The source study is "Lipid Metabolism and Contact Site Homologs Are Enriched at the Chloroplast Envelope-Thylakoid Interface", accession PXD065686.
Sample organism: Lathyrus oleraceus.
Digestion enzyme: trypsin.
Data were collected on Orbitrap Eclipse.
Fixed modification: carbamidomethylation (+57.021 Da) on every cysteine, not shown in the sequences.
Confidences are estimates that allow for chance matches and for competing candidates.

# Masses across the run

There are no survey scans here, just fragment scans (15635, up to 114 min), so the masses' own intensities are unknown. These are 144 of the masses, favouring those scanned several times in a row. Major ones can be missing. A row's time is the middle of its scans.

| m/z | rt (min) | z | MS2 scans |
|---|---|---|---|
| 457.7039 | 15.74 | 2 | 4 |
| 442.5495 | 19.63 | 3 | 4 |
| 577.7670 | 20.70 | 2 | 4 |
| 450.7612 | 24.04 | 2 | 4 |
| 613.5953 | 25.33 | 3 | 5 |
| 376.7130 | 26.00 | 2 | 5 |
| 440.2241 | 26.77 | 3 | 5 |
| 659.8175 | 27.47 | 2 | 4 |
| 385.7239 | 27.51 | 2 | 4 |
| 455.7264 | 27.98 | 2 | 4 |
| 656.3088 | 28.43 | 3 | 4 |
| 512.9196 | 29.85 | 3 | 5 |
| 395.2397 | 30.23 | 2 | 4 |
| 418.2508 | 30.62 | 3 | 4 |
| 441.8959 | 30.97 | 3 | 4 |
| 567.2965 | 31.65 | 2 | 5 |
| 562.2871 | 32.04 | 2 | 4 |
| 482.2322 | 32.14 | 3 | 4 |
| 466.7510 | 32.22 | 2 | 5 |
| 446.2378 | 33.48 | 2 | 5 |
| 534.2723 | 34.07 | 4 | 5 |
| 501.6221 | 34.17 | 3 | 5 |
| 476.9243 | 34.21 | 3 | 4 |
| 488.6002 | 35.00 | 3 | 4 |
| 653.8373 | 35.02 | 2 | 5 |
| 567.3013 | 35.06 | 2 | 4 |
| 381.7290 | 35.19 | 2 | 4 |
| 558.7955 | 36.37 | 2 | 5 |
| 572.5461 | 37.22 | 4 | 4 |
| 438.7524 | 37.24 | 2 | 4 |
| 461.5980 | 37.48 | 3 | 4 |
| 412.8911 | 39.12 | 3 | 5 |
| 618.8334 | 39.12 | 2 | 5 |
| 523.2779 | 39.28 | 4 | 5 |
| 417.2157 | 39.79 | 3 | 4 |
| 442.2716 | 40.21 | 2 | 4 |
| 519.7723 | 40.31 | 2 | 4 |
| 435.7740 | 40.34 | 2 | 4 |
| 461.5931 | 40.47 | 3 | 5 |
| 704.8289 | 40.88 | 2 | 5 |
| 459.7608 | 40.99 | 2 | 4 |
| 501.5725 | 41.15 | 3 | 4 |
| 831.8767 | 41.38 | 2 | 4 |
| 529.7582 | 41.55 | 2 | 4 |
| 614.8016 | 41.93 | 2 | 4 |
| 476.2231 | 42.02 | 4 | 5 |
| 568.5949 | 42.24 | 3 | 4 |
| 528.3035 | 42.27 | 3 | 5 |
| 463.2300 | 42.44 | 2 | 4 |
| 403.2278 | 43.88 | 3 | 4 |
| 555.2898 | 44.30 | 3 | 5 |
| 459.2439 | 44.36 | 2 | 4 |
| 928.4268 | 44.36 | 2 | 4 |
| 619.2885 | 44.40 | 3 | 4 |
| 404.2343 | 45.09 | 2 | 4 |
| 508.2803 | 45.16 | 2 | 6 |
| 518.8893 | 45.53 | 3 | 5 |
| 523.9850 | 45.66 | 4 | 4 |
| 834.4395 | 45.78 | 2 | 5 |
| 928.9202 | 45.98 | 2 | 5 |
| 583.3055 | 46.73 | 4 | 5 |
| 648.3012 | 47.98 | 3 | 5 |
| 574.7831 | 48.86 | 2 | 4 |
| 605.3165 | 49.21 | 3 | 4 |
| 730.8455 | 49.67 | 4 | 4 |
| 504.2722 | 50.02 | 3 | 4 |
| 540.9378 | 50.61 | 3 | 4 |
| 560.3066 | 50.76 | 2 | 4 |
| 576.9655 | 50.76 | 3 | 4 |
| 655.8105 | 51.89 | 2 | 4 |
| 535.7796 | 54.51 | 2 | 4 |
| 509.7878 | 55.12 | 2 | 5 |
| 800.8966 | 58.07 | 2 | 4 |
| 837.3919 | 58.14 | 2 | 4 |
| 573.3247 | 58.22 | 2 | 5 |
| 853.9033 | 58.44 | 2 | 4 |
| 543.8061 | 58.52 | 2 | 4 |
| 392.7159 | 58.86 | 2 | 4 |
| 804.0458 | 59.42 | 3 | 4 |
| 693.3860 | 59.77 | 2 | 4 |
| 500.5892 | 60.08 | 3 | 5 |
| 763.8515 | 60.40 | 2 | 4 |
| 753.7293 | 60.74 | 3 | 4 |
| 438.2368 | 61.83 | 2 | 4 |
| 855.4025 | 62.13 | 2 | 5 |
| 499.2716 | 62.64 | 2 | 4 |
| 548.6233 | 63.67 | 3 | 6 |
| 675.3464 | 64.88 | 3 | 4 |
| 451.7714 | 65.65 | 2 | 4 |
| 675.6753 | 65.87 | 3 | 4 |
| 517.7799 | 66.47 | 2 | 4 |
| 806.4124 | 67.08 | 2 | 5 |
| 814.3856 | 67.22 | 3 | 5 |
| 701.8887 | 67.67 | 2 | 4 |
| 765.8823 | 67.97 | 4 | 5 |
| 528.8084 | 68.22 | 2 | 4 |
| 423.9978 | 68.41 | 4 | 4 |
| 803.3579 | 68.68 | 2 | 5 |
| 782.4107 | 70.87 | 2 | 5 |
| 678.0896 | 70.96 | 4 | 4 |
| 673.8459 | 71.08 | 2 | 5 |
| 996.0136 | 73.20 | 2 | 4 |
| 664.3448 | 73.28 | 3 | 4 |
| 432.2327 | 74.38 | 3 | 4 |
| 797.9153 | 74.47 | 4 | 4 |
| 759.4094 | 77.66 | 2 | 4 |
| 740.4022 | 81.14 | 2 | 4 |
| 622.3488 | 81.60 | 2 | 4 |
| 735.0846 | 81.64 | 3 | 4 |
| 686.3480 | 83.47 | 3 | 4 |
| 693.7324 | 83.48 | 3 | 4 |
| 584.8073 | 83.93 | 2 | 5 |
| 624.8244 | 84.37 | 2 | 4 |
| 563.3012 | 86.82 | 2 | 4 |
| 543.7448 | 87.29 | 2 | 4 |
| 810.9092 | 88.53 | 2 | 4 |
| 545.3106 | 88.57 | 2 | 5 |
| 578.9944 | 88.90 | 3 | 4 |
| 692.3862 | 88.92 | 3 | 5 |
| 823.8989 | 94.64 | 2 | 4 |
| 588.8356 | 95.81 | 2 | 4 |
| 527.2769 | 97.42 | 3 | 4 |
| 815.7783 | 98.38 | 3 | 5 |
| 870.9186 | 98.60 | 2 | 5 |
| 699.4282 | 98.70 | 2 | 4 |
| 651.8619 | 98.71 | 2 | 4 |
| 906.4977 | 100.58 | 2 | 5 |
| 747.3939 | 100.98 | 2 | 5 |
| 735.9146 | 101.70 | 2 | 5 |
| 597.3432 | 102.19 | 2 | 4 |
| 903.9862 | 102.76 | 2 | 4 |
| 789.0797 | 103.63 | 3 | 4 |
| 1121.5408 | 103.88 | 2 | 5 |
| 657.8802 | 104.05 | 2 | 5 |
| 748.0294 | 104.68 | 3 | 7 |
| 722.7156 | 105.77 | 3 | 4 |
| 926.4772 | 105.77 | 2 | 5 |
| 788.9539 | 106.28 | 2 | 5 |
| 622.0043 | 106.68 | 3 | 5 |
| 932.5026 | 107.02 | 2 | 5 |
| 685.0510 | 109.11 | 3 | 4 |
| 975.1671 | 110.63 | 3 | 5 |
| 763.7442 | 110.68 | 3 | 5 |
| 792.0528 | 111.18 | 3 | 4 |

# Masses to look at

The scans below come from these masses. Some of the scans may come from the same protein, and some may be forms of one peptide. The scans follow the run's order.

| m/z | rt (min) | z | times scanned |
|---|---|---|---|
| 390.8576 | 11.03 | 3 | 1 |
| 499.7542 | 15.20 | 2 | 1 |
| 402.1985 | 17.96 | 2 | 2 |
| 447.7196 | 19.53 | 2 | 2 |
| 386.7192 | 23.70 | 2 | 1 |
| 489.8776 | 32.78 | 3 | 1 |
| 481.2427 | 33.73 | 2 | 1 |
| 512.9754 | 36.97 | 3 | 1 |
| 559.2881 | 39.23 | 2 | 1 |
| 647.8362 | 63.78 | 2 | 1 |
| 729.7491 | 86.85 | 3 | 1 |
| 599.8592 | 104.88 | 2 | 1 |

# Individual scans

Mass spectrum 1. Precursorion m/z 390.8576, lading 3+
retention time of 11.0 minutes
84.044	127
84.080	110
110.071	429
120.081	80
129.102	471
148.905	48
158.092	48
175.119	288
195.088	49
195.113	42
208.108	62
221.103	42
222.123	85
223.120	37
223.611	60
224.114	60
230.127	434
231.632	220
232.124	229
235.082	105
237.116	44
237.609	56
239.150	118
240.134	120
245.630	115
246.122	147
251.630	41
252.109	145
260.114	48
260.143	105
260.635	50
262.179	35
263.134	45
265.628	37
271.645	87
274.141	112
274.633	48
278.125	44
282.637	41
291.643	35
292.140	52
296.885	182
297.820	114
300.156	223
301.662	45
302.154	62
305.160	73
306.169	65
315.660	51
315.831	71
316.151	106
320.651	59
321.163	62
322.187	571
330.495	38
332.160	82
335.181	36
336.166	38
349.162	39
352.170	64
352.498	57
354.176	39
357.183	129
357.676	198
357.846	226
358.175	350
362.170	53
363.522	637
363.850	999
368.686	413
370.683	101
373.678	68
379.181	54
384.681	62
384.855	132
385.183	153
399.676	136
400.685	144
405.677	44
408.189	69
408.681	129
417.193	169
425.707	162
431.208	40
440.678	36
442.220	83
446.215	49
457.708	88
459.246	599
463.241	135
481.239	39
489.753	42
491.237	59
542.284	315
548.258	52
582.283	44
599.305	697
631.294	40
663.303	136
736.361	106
Ions assigned:
ion	m/z
y1	175.12
y2	322.19
y3	459.25
y3(2+)	230.13
y5	663.30
y6(2+)	400.69
y7(2+)	457.71
y1-NH3	158.09
y2-NH3	305.16
y3-NH3	442.22
y4-CH4SO	542.28
y5-CH4SO	599.31
y6-CH4SO	736.36
y6-CH4SO(2+)	368.69
y7-CH4SO(2+)	425.71
b2-H2O	239.15
b2-NH3	240.13
b2-H2O(2+)	120.08
b3-NH3	354.18
b4-NH3	491.24
b4-H2O(2+)	245.63
b4-NH3(2+)	246.12
b5-NH3	548.26
b5-H2O(2+)	274.14
b5-NH3(2+)	274.63
p-H2O(3+)	384.86
p-NH3(3+)	385.18
imm(Q-NH3)	84.04
imm(K-NH3)	84.08
imm(H)	110.07
Top candidate: QKNHGM[Oxidation]HFR
Match probability: 0.99
Not ruled out: none found
From: Ribulose bisphosphate carboxylase large chain (rbcL, P04717)

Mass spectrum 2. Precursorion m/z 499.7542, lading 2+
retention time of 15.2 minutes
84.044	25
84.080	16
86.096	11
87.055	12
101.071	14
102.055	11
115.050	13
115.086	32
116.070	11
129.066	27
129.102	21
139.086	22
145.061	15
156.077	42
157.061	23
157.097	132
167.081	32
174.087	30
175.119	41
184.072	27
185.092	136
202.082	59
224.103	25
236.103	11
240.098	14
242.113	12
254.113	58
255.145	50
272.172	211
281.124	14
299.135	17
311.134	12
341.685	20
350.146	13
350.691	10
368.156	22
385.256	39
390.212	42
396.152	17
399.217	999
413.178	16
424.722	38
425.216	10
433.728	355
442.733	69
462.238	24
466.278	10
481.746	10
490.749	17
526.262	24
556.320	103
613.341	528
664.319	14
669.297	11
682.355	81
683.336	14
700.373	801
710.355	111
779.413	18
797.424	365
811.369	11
Ions assigned:
ion	m/z
y1	175.12
y2	272.17
y3	385.26
y5	556.32
y6	613.34
y7	700.37
y7(2+)	350.69
y8	797.42
y8(2+)	399.22
y9(2+)	442.73
b2	115.05
b3	202.08
b4	299.14
y2-NH3	255.15
y7-H2O(2+)	341.69
y8-H2O	779.41
y8-H2O(2+)	390.21
y9-H2O(2+)	433.73
y10-H2O(2+)	462.24
b3-H2O	184.07
b4-H2O	281.12
b5-H2O	368.16
a2	87.06
a3	174.09
p-H2O(2+)	490.75
GS internal	145.06
SP-CO internal	157.10
SP-H2O internal	167.08
SP internal	185.09
GSP-H2O internal	224.10
GSP internal	242.11
PSGGN internal	413.18
PSGGNI internal	526.26
imm(L/I)	86.10
Top candidate: GGSPSGGNIPR
Match probability: 0.99
Not ruled out: none found
From: Protein Ycf2 (ycf2, A0A0F6NGE9)

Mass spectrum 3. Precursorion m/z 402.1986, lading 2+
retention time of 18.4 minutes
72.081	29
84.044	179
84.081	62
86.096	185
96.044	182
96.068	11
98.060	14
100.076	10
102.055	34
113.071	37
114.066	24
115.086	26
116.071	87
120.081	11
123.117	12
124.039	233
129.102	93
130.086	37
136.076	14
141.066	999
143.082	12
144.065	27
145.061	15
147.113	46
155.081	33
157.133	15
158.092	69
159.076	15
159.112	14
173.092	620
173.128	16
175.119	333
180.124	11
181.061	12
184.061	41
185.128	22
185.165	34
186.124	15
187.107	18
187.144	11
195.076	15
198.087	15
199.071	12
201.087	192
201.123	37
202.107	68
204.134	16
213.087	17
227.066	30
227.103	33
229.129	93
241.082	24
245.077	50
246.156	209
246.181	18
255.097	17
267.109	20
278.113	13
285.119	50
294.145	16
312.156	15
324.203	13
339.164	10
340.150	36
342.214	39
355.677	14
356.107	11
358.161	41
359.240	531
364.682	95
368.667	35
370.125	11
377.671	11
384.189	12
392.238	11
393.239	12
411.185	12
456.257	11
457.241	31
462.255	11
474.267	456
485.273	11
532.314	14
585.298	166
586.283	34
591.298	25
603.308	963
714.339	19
Ions assigned:
ion	m/z
y1	175.12
y3	359.24
y4	474.27
y5	603.31
b2	201.09
y1-NH3	158.09
y3-NH3	342.21
y4-H2O	456.26
y4-NH3	457.24
y5-H2O	585.30
y5-NH3	586.28
y6-H2O	714.34
a2	173.09
AI-CO internal	157.13
AI internal	185.13
ED-H2O internal	227.07
ED internal	245.08
imm(E-H2O)	84.04
imm(L/I)	86.10
imm(E)	102.06
Top candidate: AEEDAIR
Match probability: 0.55
Not ruled out: none found

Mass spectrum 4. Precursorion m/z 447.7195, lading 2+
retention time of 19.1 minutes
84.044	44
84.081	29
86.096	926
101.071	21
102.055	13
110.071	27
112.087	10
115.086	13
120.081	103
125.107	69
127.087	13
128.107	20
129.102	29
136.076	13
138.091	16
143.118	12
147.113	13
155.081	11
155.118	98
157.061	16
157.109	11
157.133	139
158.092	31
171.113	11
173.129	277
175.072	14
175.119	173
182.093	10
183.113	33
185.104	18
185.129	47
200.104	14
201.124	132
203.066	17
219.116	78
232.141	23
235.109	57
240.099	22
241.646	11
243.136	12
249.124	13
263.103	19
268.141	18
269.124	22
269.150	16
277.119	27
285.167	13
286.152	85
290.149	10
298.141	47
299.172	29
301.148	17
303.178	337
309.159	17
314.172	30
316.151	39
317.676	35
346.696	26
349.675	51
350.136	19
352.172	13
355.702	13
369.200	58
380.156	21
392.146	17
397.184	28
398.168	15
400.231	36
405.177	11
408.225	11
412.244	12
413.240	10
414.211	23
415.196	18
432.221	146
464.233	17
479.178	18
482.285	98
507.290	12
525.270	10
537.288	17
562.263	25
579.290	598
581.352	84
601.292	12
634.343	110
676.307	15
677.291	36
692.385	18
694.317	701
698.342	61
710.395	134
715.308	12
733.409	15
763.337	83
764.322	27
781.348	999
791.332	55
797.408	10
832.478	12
Ions assigned:
ion	m/z
y1	175.12
y2	303.18
y3	432.22
y4	579.29
y4(2+)	290.15
y5	694.32
y6	781.35
b2	201.12
b3	316.15
y1-H2O	157.11
y1-NH3	158.09
y2-H2O	285.17
y2-NH3	286.15
y3-H2O	414.21
y3-NH3	415.20
y4-NH3	562.26
y5-H2O	676.31
y5-NH3	677.29
y6-H2O	763.34
y6-NH3	764.32
b2-H2O	183.11
b3-H2O	298.14
a2	173.13
SD-CO internal	175.07
SD internal	203.07
DF-CO internal	235.11
FE-CO internal	249.12
DF internal	263.10
FE internal	277.12
SDF internal	350.14
DFE internal	392.15
FEQ internal	405.18
SDFE internal	479.18
imm(E-H2O)	84.04
imm(L/I)	86.10
imm(Q)	101.07
imm(E)	102.06
imm(R-NH3)	112.09
imm(F)	120.08
Top candidate: LSDFEQR
Match probability: 0.99
Not ruled out: none found
From: Thylakoid membrane protein slr0575 (KIW84_011567, A0A9D5BFD0)
Probably co-isolated: ALEVIHGR (2+), giving b2 185.13, y2 232.14, b3 314.17, y3 369.20, b4 413.24, y4 482.29, y5 581.35, y6 710.40

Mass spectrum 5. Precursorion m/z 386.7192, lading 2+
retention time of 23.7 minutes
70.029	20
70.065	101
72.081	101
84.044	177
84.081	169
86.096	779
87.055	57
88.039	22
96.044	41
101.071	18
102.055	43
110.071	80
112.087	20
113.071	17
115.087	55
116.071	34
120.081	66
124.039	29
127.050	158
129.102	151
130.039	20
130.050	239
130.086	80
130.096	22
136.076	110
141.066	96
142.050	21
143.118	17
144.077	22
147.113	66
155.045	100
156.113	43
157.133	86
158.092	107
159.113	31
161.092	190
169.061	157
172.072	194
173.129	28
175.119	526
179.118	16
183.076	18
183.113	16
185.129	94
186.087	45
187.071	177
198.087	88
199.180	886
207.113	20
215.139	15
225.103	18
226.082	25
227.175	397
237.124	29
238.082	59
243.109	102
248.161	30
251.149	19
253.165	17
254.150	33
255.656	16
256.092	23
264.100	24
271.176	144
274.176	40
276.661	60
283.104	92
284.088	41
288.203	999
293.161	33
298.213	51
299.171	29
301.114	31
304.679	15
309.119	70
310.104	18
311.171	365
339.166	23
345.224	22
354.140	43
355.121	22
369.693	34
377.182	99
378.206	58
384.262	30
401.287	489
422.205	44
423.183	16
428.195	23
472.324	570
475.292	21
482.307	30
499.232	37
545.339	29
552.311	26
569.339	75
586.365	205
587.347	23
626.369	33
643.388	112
Ions assigned:
ion	m/z
y1	175.12
y2	288.20
y3	401.29
y4	472.32
y5	586.37
y6	643.39
b2	187.07
b3	301.11
y1-NH3	158.09
y2-NH3	271.18
y3-NH3	384.26
y5-NH3	569.34
b2-H2O	169.06
b3-H2O	283.10
b3-NH3	284.09
b4-H2O	354.14
b4-NH3	355.12
a1	102.06
p-NH3(2+)	378.21
GN-CO internal	144.08
AI-CO internal	157.13
GN internal	172.07
AI internal	185.13
NA internal	186.09
II-CO internal	199.18
II internal	227.18
GNA internal	243.11
AII internal	298.21
NAI internal	299.17
imm(E-H2O)	84.04
imm(L/I)	86.10
imm(N)	87.06
imm(R-NH3)	112.09
Top candidate: EGNAIIR
Match probability: 0.99
Not ruled out: none found
From: Ribulose bisphosphate carboxylase large chain (rbcL, P04717)

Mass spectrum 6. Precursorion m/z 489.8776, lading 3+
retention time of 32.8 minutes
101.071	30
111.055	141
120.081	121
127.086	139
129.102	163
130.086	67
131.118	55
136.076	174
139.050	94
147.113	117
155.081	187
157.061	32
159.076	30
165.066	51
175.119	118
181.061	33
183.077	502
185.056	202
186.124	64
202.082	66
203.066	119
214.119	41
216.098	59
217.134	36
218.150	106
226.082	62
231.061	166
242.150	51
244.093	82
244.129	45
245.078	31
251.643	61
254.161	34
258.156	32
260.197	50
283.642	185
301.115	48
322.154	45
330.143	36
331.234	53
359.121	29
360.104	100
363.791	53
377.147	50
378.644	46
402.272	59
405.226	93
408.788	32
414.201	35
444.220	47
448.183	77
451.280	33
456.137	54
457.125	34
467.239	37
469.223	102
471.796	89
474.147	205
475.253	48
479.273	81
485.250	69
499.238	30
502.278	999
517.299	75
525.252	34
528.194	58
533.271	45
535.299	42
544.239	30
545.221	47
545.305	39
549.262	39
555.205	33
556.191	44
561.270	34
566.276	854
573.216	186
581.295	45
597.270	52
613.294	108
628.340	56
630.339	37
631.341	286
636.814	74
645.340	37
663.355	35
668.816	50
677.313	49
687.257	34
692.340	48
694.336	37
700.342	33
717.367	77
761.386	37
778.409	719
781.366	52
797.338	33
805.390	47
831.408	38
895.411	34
Ions assigned:
ion	m/z
y1	175.12
y2	322.15
y3	469.22
y4	566.28
y4(2+)	283.64
y5	694.34
y6	781.37
y7	895.41
b2	231.06
b3	360.10
b4	474.15
b5	573.22
b6	687.26
y2-CH4SO	258.16
y3-CH4SO	405.23
y4-CH4SO	502.28
y4-CH4SO(2+)	251.64
y5-CH4SO	630.34
y5-NH3	677.31
y6-CH4SO	717.37
y7-CH4SO	831.41
b4-H2O	456.14
b4-NH3	457.13
b5-H2O	555.21
b5-NH3	556.19
a2	203.07
a5	545.22
NSQ internal	330.14
DEN internal	359.12
imm(Q)	101.07
imm(F)	120.08
Top candidate: DDENVNSQPFM[Oxidation]R
Match probability: 0.99
Not ruled out: none found
From: Ribulose bisphosphate carboxylase large chain (rbcL, P04717)
Probably co-isolated: RPPQPSIM[Oxidation]QIER (3+), giving b2 254.16, b4 479.27, y4 545.31, b6 663.36, y5 692.34

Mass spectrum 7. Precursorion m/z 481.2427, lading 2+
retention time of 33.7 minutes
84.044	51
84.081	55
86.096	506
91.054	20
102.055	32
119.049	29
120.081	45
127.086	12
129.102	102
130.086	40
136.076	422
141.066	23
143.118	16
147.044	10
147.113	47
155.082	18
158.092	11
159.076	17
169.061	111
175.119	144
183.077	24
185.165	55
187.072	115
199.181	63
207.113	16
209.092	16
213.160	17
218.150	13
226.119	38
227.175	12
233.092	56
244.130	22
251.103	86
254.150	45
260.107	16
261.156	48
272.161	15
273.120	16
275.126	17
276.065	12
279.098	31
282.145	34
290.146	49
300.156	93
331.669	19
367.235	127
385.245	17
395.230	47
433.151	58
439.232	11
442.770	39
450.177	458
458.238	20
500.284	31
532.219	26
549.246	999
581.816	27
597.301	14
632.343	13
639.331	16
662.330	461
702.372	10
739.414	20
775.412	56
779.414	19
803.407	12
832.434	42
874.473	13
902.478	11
Ions assigned:
ion	m/z
y1	175.12
y2	290.15
y3	450.18
y4	549.25
y4(2+)	275.13
y5	662.33
y5(2+)	331.67
y6	775.41
y7	832.43
b2	187.07
b3	300.16
y1-NH3	158.09
y2-NH3	273.12
y3-NH3	433.15
y4-NH3	532.22
b2-H2O	169.06
b3-H2O	282.15
b4-H2O	395.23
a1	102.06
a2	159.08
a3	272.16
IV-CO internal	185.17
LI-CO internal	199.18
IV internal	213.16
LI internal	227.18
VC internal	260.11
CD internal	276.07
imm(E-H2O)	84.04
imm(L/I)	86.10
Top candidate: EGLIVCDR
Match probability: 0.99
Not ruled out: none found
From: Protein TRIGALACTOSYLDIACYLGLYCEROL 2 (KIW84_055277, A0A9D4WXR6)

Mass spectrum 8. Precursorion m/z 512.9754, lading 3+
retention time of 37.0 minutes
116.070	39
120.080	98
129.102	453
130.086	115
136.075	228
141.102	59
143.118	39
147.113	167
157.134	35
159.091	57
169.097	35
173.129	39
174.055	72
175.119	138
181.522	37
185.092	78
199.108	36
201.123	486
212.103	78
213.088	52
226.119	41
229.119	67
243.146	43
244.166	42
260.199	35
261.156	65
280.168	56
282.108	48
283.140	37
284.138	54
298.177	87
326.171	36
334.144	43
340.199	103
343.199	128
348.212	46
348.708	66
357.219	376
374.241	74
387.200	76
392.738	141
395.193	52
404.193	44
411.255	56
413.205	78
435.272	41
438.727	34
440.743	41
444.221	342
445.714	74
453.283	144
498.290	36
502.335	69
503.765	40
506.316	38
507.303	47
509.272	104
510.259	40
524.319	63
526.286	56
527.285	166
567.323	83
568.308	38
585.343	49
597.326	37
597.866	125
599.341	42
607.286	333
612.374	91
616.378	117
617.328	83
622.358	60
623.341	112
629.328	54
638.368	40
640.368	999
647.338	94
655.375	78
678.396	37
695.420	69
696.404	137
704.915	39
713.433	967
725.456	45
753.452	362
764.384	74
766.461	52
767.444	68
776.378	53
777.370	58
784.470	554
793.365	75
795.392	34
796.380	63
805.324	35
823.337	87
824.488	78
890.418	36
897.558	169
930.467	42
Ions assigned:
ion	m/z
y1	147.11
y2	261.16
y3	374.24
y4	502.34
y5	616.38
y6	713.43
y6(2+)	357.22
y7	784.47
y7(2+)	392.74
y8	897.56
y11(2+)	597.87
y12(2+)	655.38
y13(2+)	704.92
b3	343.20
b5	527.29
b6	640.37
b7	753.45
b8	824.49
y1-H2O	129.10
y1-NH3	130.09
y2-H2O	243.15
y6-NH3	696.40
y6-NH3(2+)	348.71
y7-NH3	767.44
b3-NH3	326.17
b5-H2O	509.27
b5-NH3	510.26
b6-H2O	622.36
b6-NH3	623.34
a6	612.37
a7	725.46
p-NH3(3+)	507.30
AP-CO internal	141.10
AP internal	169.10
SL-CO internal	173.13
PS internal	185.09
SL internal	201.12
PN internal	212.10
DP internal	213.09
PSL-H2O internal	280.17
APN internal	283.14
PSL internal	298.18
PNK internal	340.20
DPSL internal	413.21
PNKL internal	453.28
PNKLN internal	567.32
Top candidate: KVDPSLIAPNKLNK
Match probability: 0.99
Not ruled out: none found
From: Protein Ycf2 (ycf2, A0A0F6NGE9)

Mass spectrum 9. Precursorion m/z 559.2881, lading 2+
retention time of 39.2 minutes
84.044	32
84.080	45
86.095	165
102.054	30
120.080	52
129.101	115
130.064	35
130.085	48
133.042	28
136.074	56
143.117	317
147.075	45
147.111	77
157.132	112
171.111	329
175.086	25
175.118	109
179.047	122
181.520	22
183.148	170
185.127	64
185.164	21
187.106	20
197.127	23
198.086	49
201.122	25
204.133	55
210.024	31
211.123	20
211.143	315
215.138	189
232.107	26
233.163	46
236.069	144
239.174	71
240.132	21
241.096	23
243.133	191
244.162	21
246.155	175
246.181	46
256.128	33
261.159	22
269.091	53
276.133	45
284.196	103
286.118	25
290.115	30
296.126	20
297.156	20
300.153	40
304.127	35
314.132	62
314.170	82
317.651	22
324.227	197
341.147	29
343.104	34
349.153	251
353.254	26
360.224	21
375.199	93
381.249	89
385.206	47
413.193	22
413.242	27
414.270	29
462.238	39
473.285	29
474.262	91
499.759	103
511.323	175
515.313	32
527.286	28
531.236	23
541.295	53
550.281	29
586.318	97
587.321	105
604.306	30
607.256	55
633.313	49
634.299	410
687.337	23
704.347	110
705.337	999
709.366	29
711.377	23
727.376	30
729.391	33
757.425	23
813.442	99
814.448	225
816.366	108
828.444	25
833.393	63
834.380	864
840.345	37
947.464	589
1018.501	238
Ions assigned:
ion	m/z
y1	175.12
y2	246.16
y3	375.20
y4	474.26
y5	634.30
y5(2+)	317.65
y6	705.34
y7	834.38
y8	947.46
y9	1018.50
b2	171.11
b3	284.20
b4	413.24
y7-H2O	816.37
a2	143.12
p-H2O(2+)	550.28
AL-CO internal	157.13
AL internal	185.13
LE-CO internal	215.14
LE internal	243.13
VQ[Deamidated]A internal	300.15
ALE internal	314.17
ALEA internal	385.21
imm(E-H2O)	84.04
imm(L/I)	86.10
imm(E)	102.05
imm(C(cam))	133.04
Top candidate: VALEACVQ[Deamidated]AR
Match probability: 0.99
Not ruled out: none found
From: Ribulose bisphosphate carboxylase large chain (rbcL, P04717)

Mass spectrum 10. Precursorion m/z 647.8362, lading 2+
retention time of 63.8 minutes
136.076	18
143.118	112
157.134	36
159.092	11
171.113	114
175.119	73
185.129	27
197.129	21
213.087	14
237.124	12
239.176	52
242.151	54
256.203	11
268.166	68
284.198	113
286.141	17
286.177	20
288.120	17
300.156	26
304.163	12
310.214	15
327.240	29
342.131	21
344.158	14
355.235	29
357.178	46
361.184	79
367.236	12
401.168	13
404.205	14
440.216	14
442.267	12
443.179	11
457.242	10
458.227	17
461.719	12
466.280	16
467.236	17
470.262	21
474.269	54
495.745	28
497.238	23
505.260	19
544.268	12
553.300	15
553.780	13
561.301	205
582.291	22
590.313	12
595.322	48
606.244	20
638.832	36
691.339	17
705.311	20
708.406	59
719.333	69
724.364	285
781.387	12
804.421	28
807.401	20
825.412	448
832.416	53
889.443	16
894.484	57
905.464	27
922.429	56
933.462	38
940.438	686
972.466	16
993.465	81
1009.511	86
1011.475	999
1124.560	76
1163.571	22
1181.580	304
Ions assigned:
ion	m/z
y1	175.12
y2	304.16
y3	361.18
y4	474.27
y5	561.30
y6	724.36
y7	825.41
y8	940.44
y9	1011.48
y10	1124.56
y11	1181.58
b2	171.11
b3	284.20
b4	355.24
b5	470.26
y3-NH3	344.16
y4-NH3	457.24
y5-NH3	544.27
y7-H2O	807.40
y7-H2O(2+)	404.21
y8-H2O	922.43
y8-H2O(2+)	461.72
y9-H2O	993.47
y9-H2O(2+)	497.24
y10-H2O(2+)	553.78
y11-H2O	1163.57
y11-H2O(2+)	582.29
b6-H2O	553.30
a2	143.12
a3	256.20
a4	327.24
a5	442.27
p-H2O(2+)	638.83
IA-CO internal	157.13
IA internal	185.13
GIA internal	242.15
ADT internal	288.12
IAD internal	300.16
GIAD internal	357.18
imm(Y)	136.08
Top candidate: IGIADTYSLGER
Match probability: 0.99
Not ruled out: none found
From: Protein TRIGALACTOSYLDIACYLGLYCEROL 2 (KIW84_055277, A0A9D4WXR6)
Probably co-isolated: DGIDWIEYKR (2+), giving b3 286.14, b4 401.17, y3 466.28, y4 595.32, y5 708.41, y6 894.48, y7 1009.51

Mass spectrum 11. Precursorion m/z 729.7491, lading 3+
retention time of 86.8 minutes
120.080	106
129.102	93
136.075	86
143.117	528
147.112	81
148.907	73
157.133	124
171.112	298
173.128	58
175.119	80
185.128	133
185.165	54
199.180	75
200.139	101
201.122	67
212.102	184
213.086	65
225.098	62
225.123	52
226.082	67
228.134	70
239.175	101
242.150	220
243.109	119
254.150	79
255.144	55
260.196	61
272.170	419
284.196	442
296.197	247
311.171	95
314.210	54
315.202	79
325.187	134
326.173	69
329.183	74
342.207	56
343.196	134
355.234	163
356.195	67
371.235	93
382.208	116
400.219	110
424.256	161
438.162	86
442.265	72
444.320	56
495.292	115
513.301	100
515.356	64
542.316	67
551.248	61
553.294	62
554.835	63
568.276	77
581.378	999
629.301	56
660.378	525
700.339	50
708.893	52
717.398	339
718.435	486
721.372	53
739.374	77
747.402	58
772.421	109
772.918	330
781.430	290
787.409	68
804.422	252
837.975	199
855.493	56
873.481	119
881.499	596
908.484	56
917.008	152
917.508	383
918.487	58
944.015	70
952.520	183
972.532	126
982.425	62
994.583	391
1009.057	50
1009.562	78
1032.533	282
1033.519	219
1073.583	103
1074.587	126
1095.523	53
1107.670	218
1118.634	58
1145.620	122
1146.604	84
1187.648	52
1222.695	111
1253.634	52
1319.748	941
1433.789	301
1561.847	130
Ions assigned:
ion	m/z
y1	175.12
y2	272.17
y3	371.24
y5	581.38
y6	718.44
y7	881.50
y8	994.58
y9	1107.67
y10	1222.70
y11	1319.75
y11(2+)	660.38
y12	1433.79
y12(2+)	717.40
y13	1561.85
y13(2+)	781.43
y14(2+)	837.98
y15(2+)	873.48
y16(2+)	917.01
y17(2+)	952.52
y18(2+)	1009.06
b2	171.11
b3	284.20
b4	355.23
b5	442.27
b6	513.30
y2-NH3	255.14
y12-NH3(2+)	708.89
y13-H2O(2+)	772.42
y13-NH3(2+)	772.92
y16-NH3(2+)	908.48
y17-NH3(2+)	944.02
b5-H2O	424.26
b6-H2O	495.29
a2	143.12
IA-CO internal	157.13
IA internal	185.13
NP internal	212.10
PD internal	213.09
QN internal	243.11
PDL internal	326.17
IASA internal	343.20
IQN internal	356.20
SAIQ internal	400.22
PDLLYH internal	739.37
imm(Y)	136.08
y18(2+)+i	1009.56
Top candidate: AVIASAIQNPDLLYHPLVPR
Match probability: 0.99
Not ruled out: none found
From: mTERF protein (KIW84_014242, A0A9D5GYV8)
Probably co-isolated: LQQCVADGELTDENVAALLK (3+), giving y1 147.11, b2 242.15, y2 260.20, y4 444.32, y5 515.36, y9 972.53, y10 1073.58

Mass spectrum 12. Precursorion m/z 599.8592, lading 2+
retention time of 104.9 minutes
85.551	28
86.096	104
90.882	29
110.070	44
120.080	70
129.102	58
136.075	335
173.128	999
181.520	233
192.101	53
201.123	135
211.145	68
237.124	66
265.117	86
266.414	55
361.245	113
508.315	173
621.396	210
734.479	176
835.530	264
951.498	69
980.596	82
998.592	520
Ions assigned:
ion	m/z
y3	361.25
y4	508.32
y5	621.40
y6	734.48
y7	835.53
y8	998.59
b2	201.12
y1-H2O	129.10
a2	173.13
YT-CO internal	237.12
YT internal	265.12
imm(L/I)	86.10
imm(F)	120.08
imm(Y)	136.08
Top candidate: SIYTLIFTLK
Match probability: 0.99
Not ruled out: none found
From: Protein TRIGALACTOSYLDIACYLGLYCEROL 2 (KIW84_055277, A0A9D4WXR6)

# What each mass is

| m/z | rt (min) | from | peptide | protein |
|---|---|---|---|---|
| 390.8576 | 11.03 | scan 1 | QKNHGM[Oxidation]HFR | rbcL |
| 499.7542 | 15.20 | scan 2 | GGSPSGGNIPR | ycf2 |
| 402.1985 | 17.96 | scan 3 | AEEDAIR (uncertain) | - |
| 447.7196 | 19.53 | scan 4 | LSDFEQR | Thylakoid membrane protein slr0575 (A0A9D5BFD0) |
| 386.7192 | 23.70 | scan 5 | EGNAIIR | rbcL |
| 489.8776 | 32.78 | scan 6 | DDENVNSQPFM[Oxidation]R | rbcL |
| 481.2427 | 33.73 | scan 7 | EGLIVCDR | Protein TRIGALACTOSYLDIACYLGLYCEROL 2 (A0A9D4WXR6) |
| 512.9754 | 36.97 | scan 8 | KVDPSLIAPNKLNK | ycf2 |
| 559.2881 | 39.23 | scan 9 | VALEACVQ[Deamidated]AR | rbcL |
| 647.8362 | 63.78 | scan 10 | IGIADTYSLGER | Protein TRIGALACTOSYLDIACYLGLYCEROL 2 (A0A9D4WXR6) |
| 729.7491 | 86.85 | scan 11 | AVIASAIQNPDLLYHPLVPR | mTERF protein (A0A9D5GYV8) |
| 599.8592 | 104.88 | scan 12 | SIYTLIFTLK | Protein TRIGALACTOSYLDIACYLGLYCEROL 2 (A0A9D4WXR6) |

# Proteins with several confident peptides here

- Scans 1, 5, 6 and 9: 4 peptides of Ribulose bisphosphate carboxylase large chain (rbcL, P04717). These scans cover residues 202-213, 304-312, 422-431 and 440-446 of its 475 residues.
- Scans 2 and 8: 2 peptides of Protein Ycf2 (ycf2, A0A0F6NGE9). These scans cover residues 956-966 and 1328-1341 of its 1822 residues.
- Scans 7, 10 and 12: 3 peptides of Protein TRIGALACTOSYLDIACYLGLYCEROL 2 (KIW84_055277, A0A9D4WXR6). These scans cover residues 207-214, 242-253 and 324-333 of its 366 residues.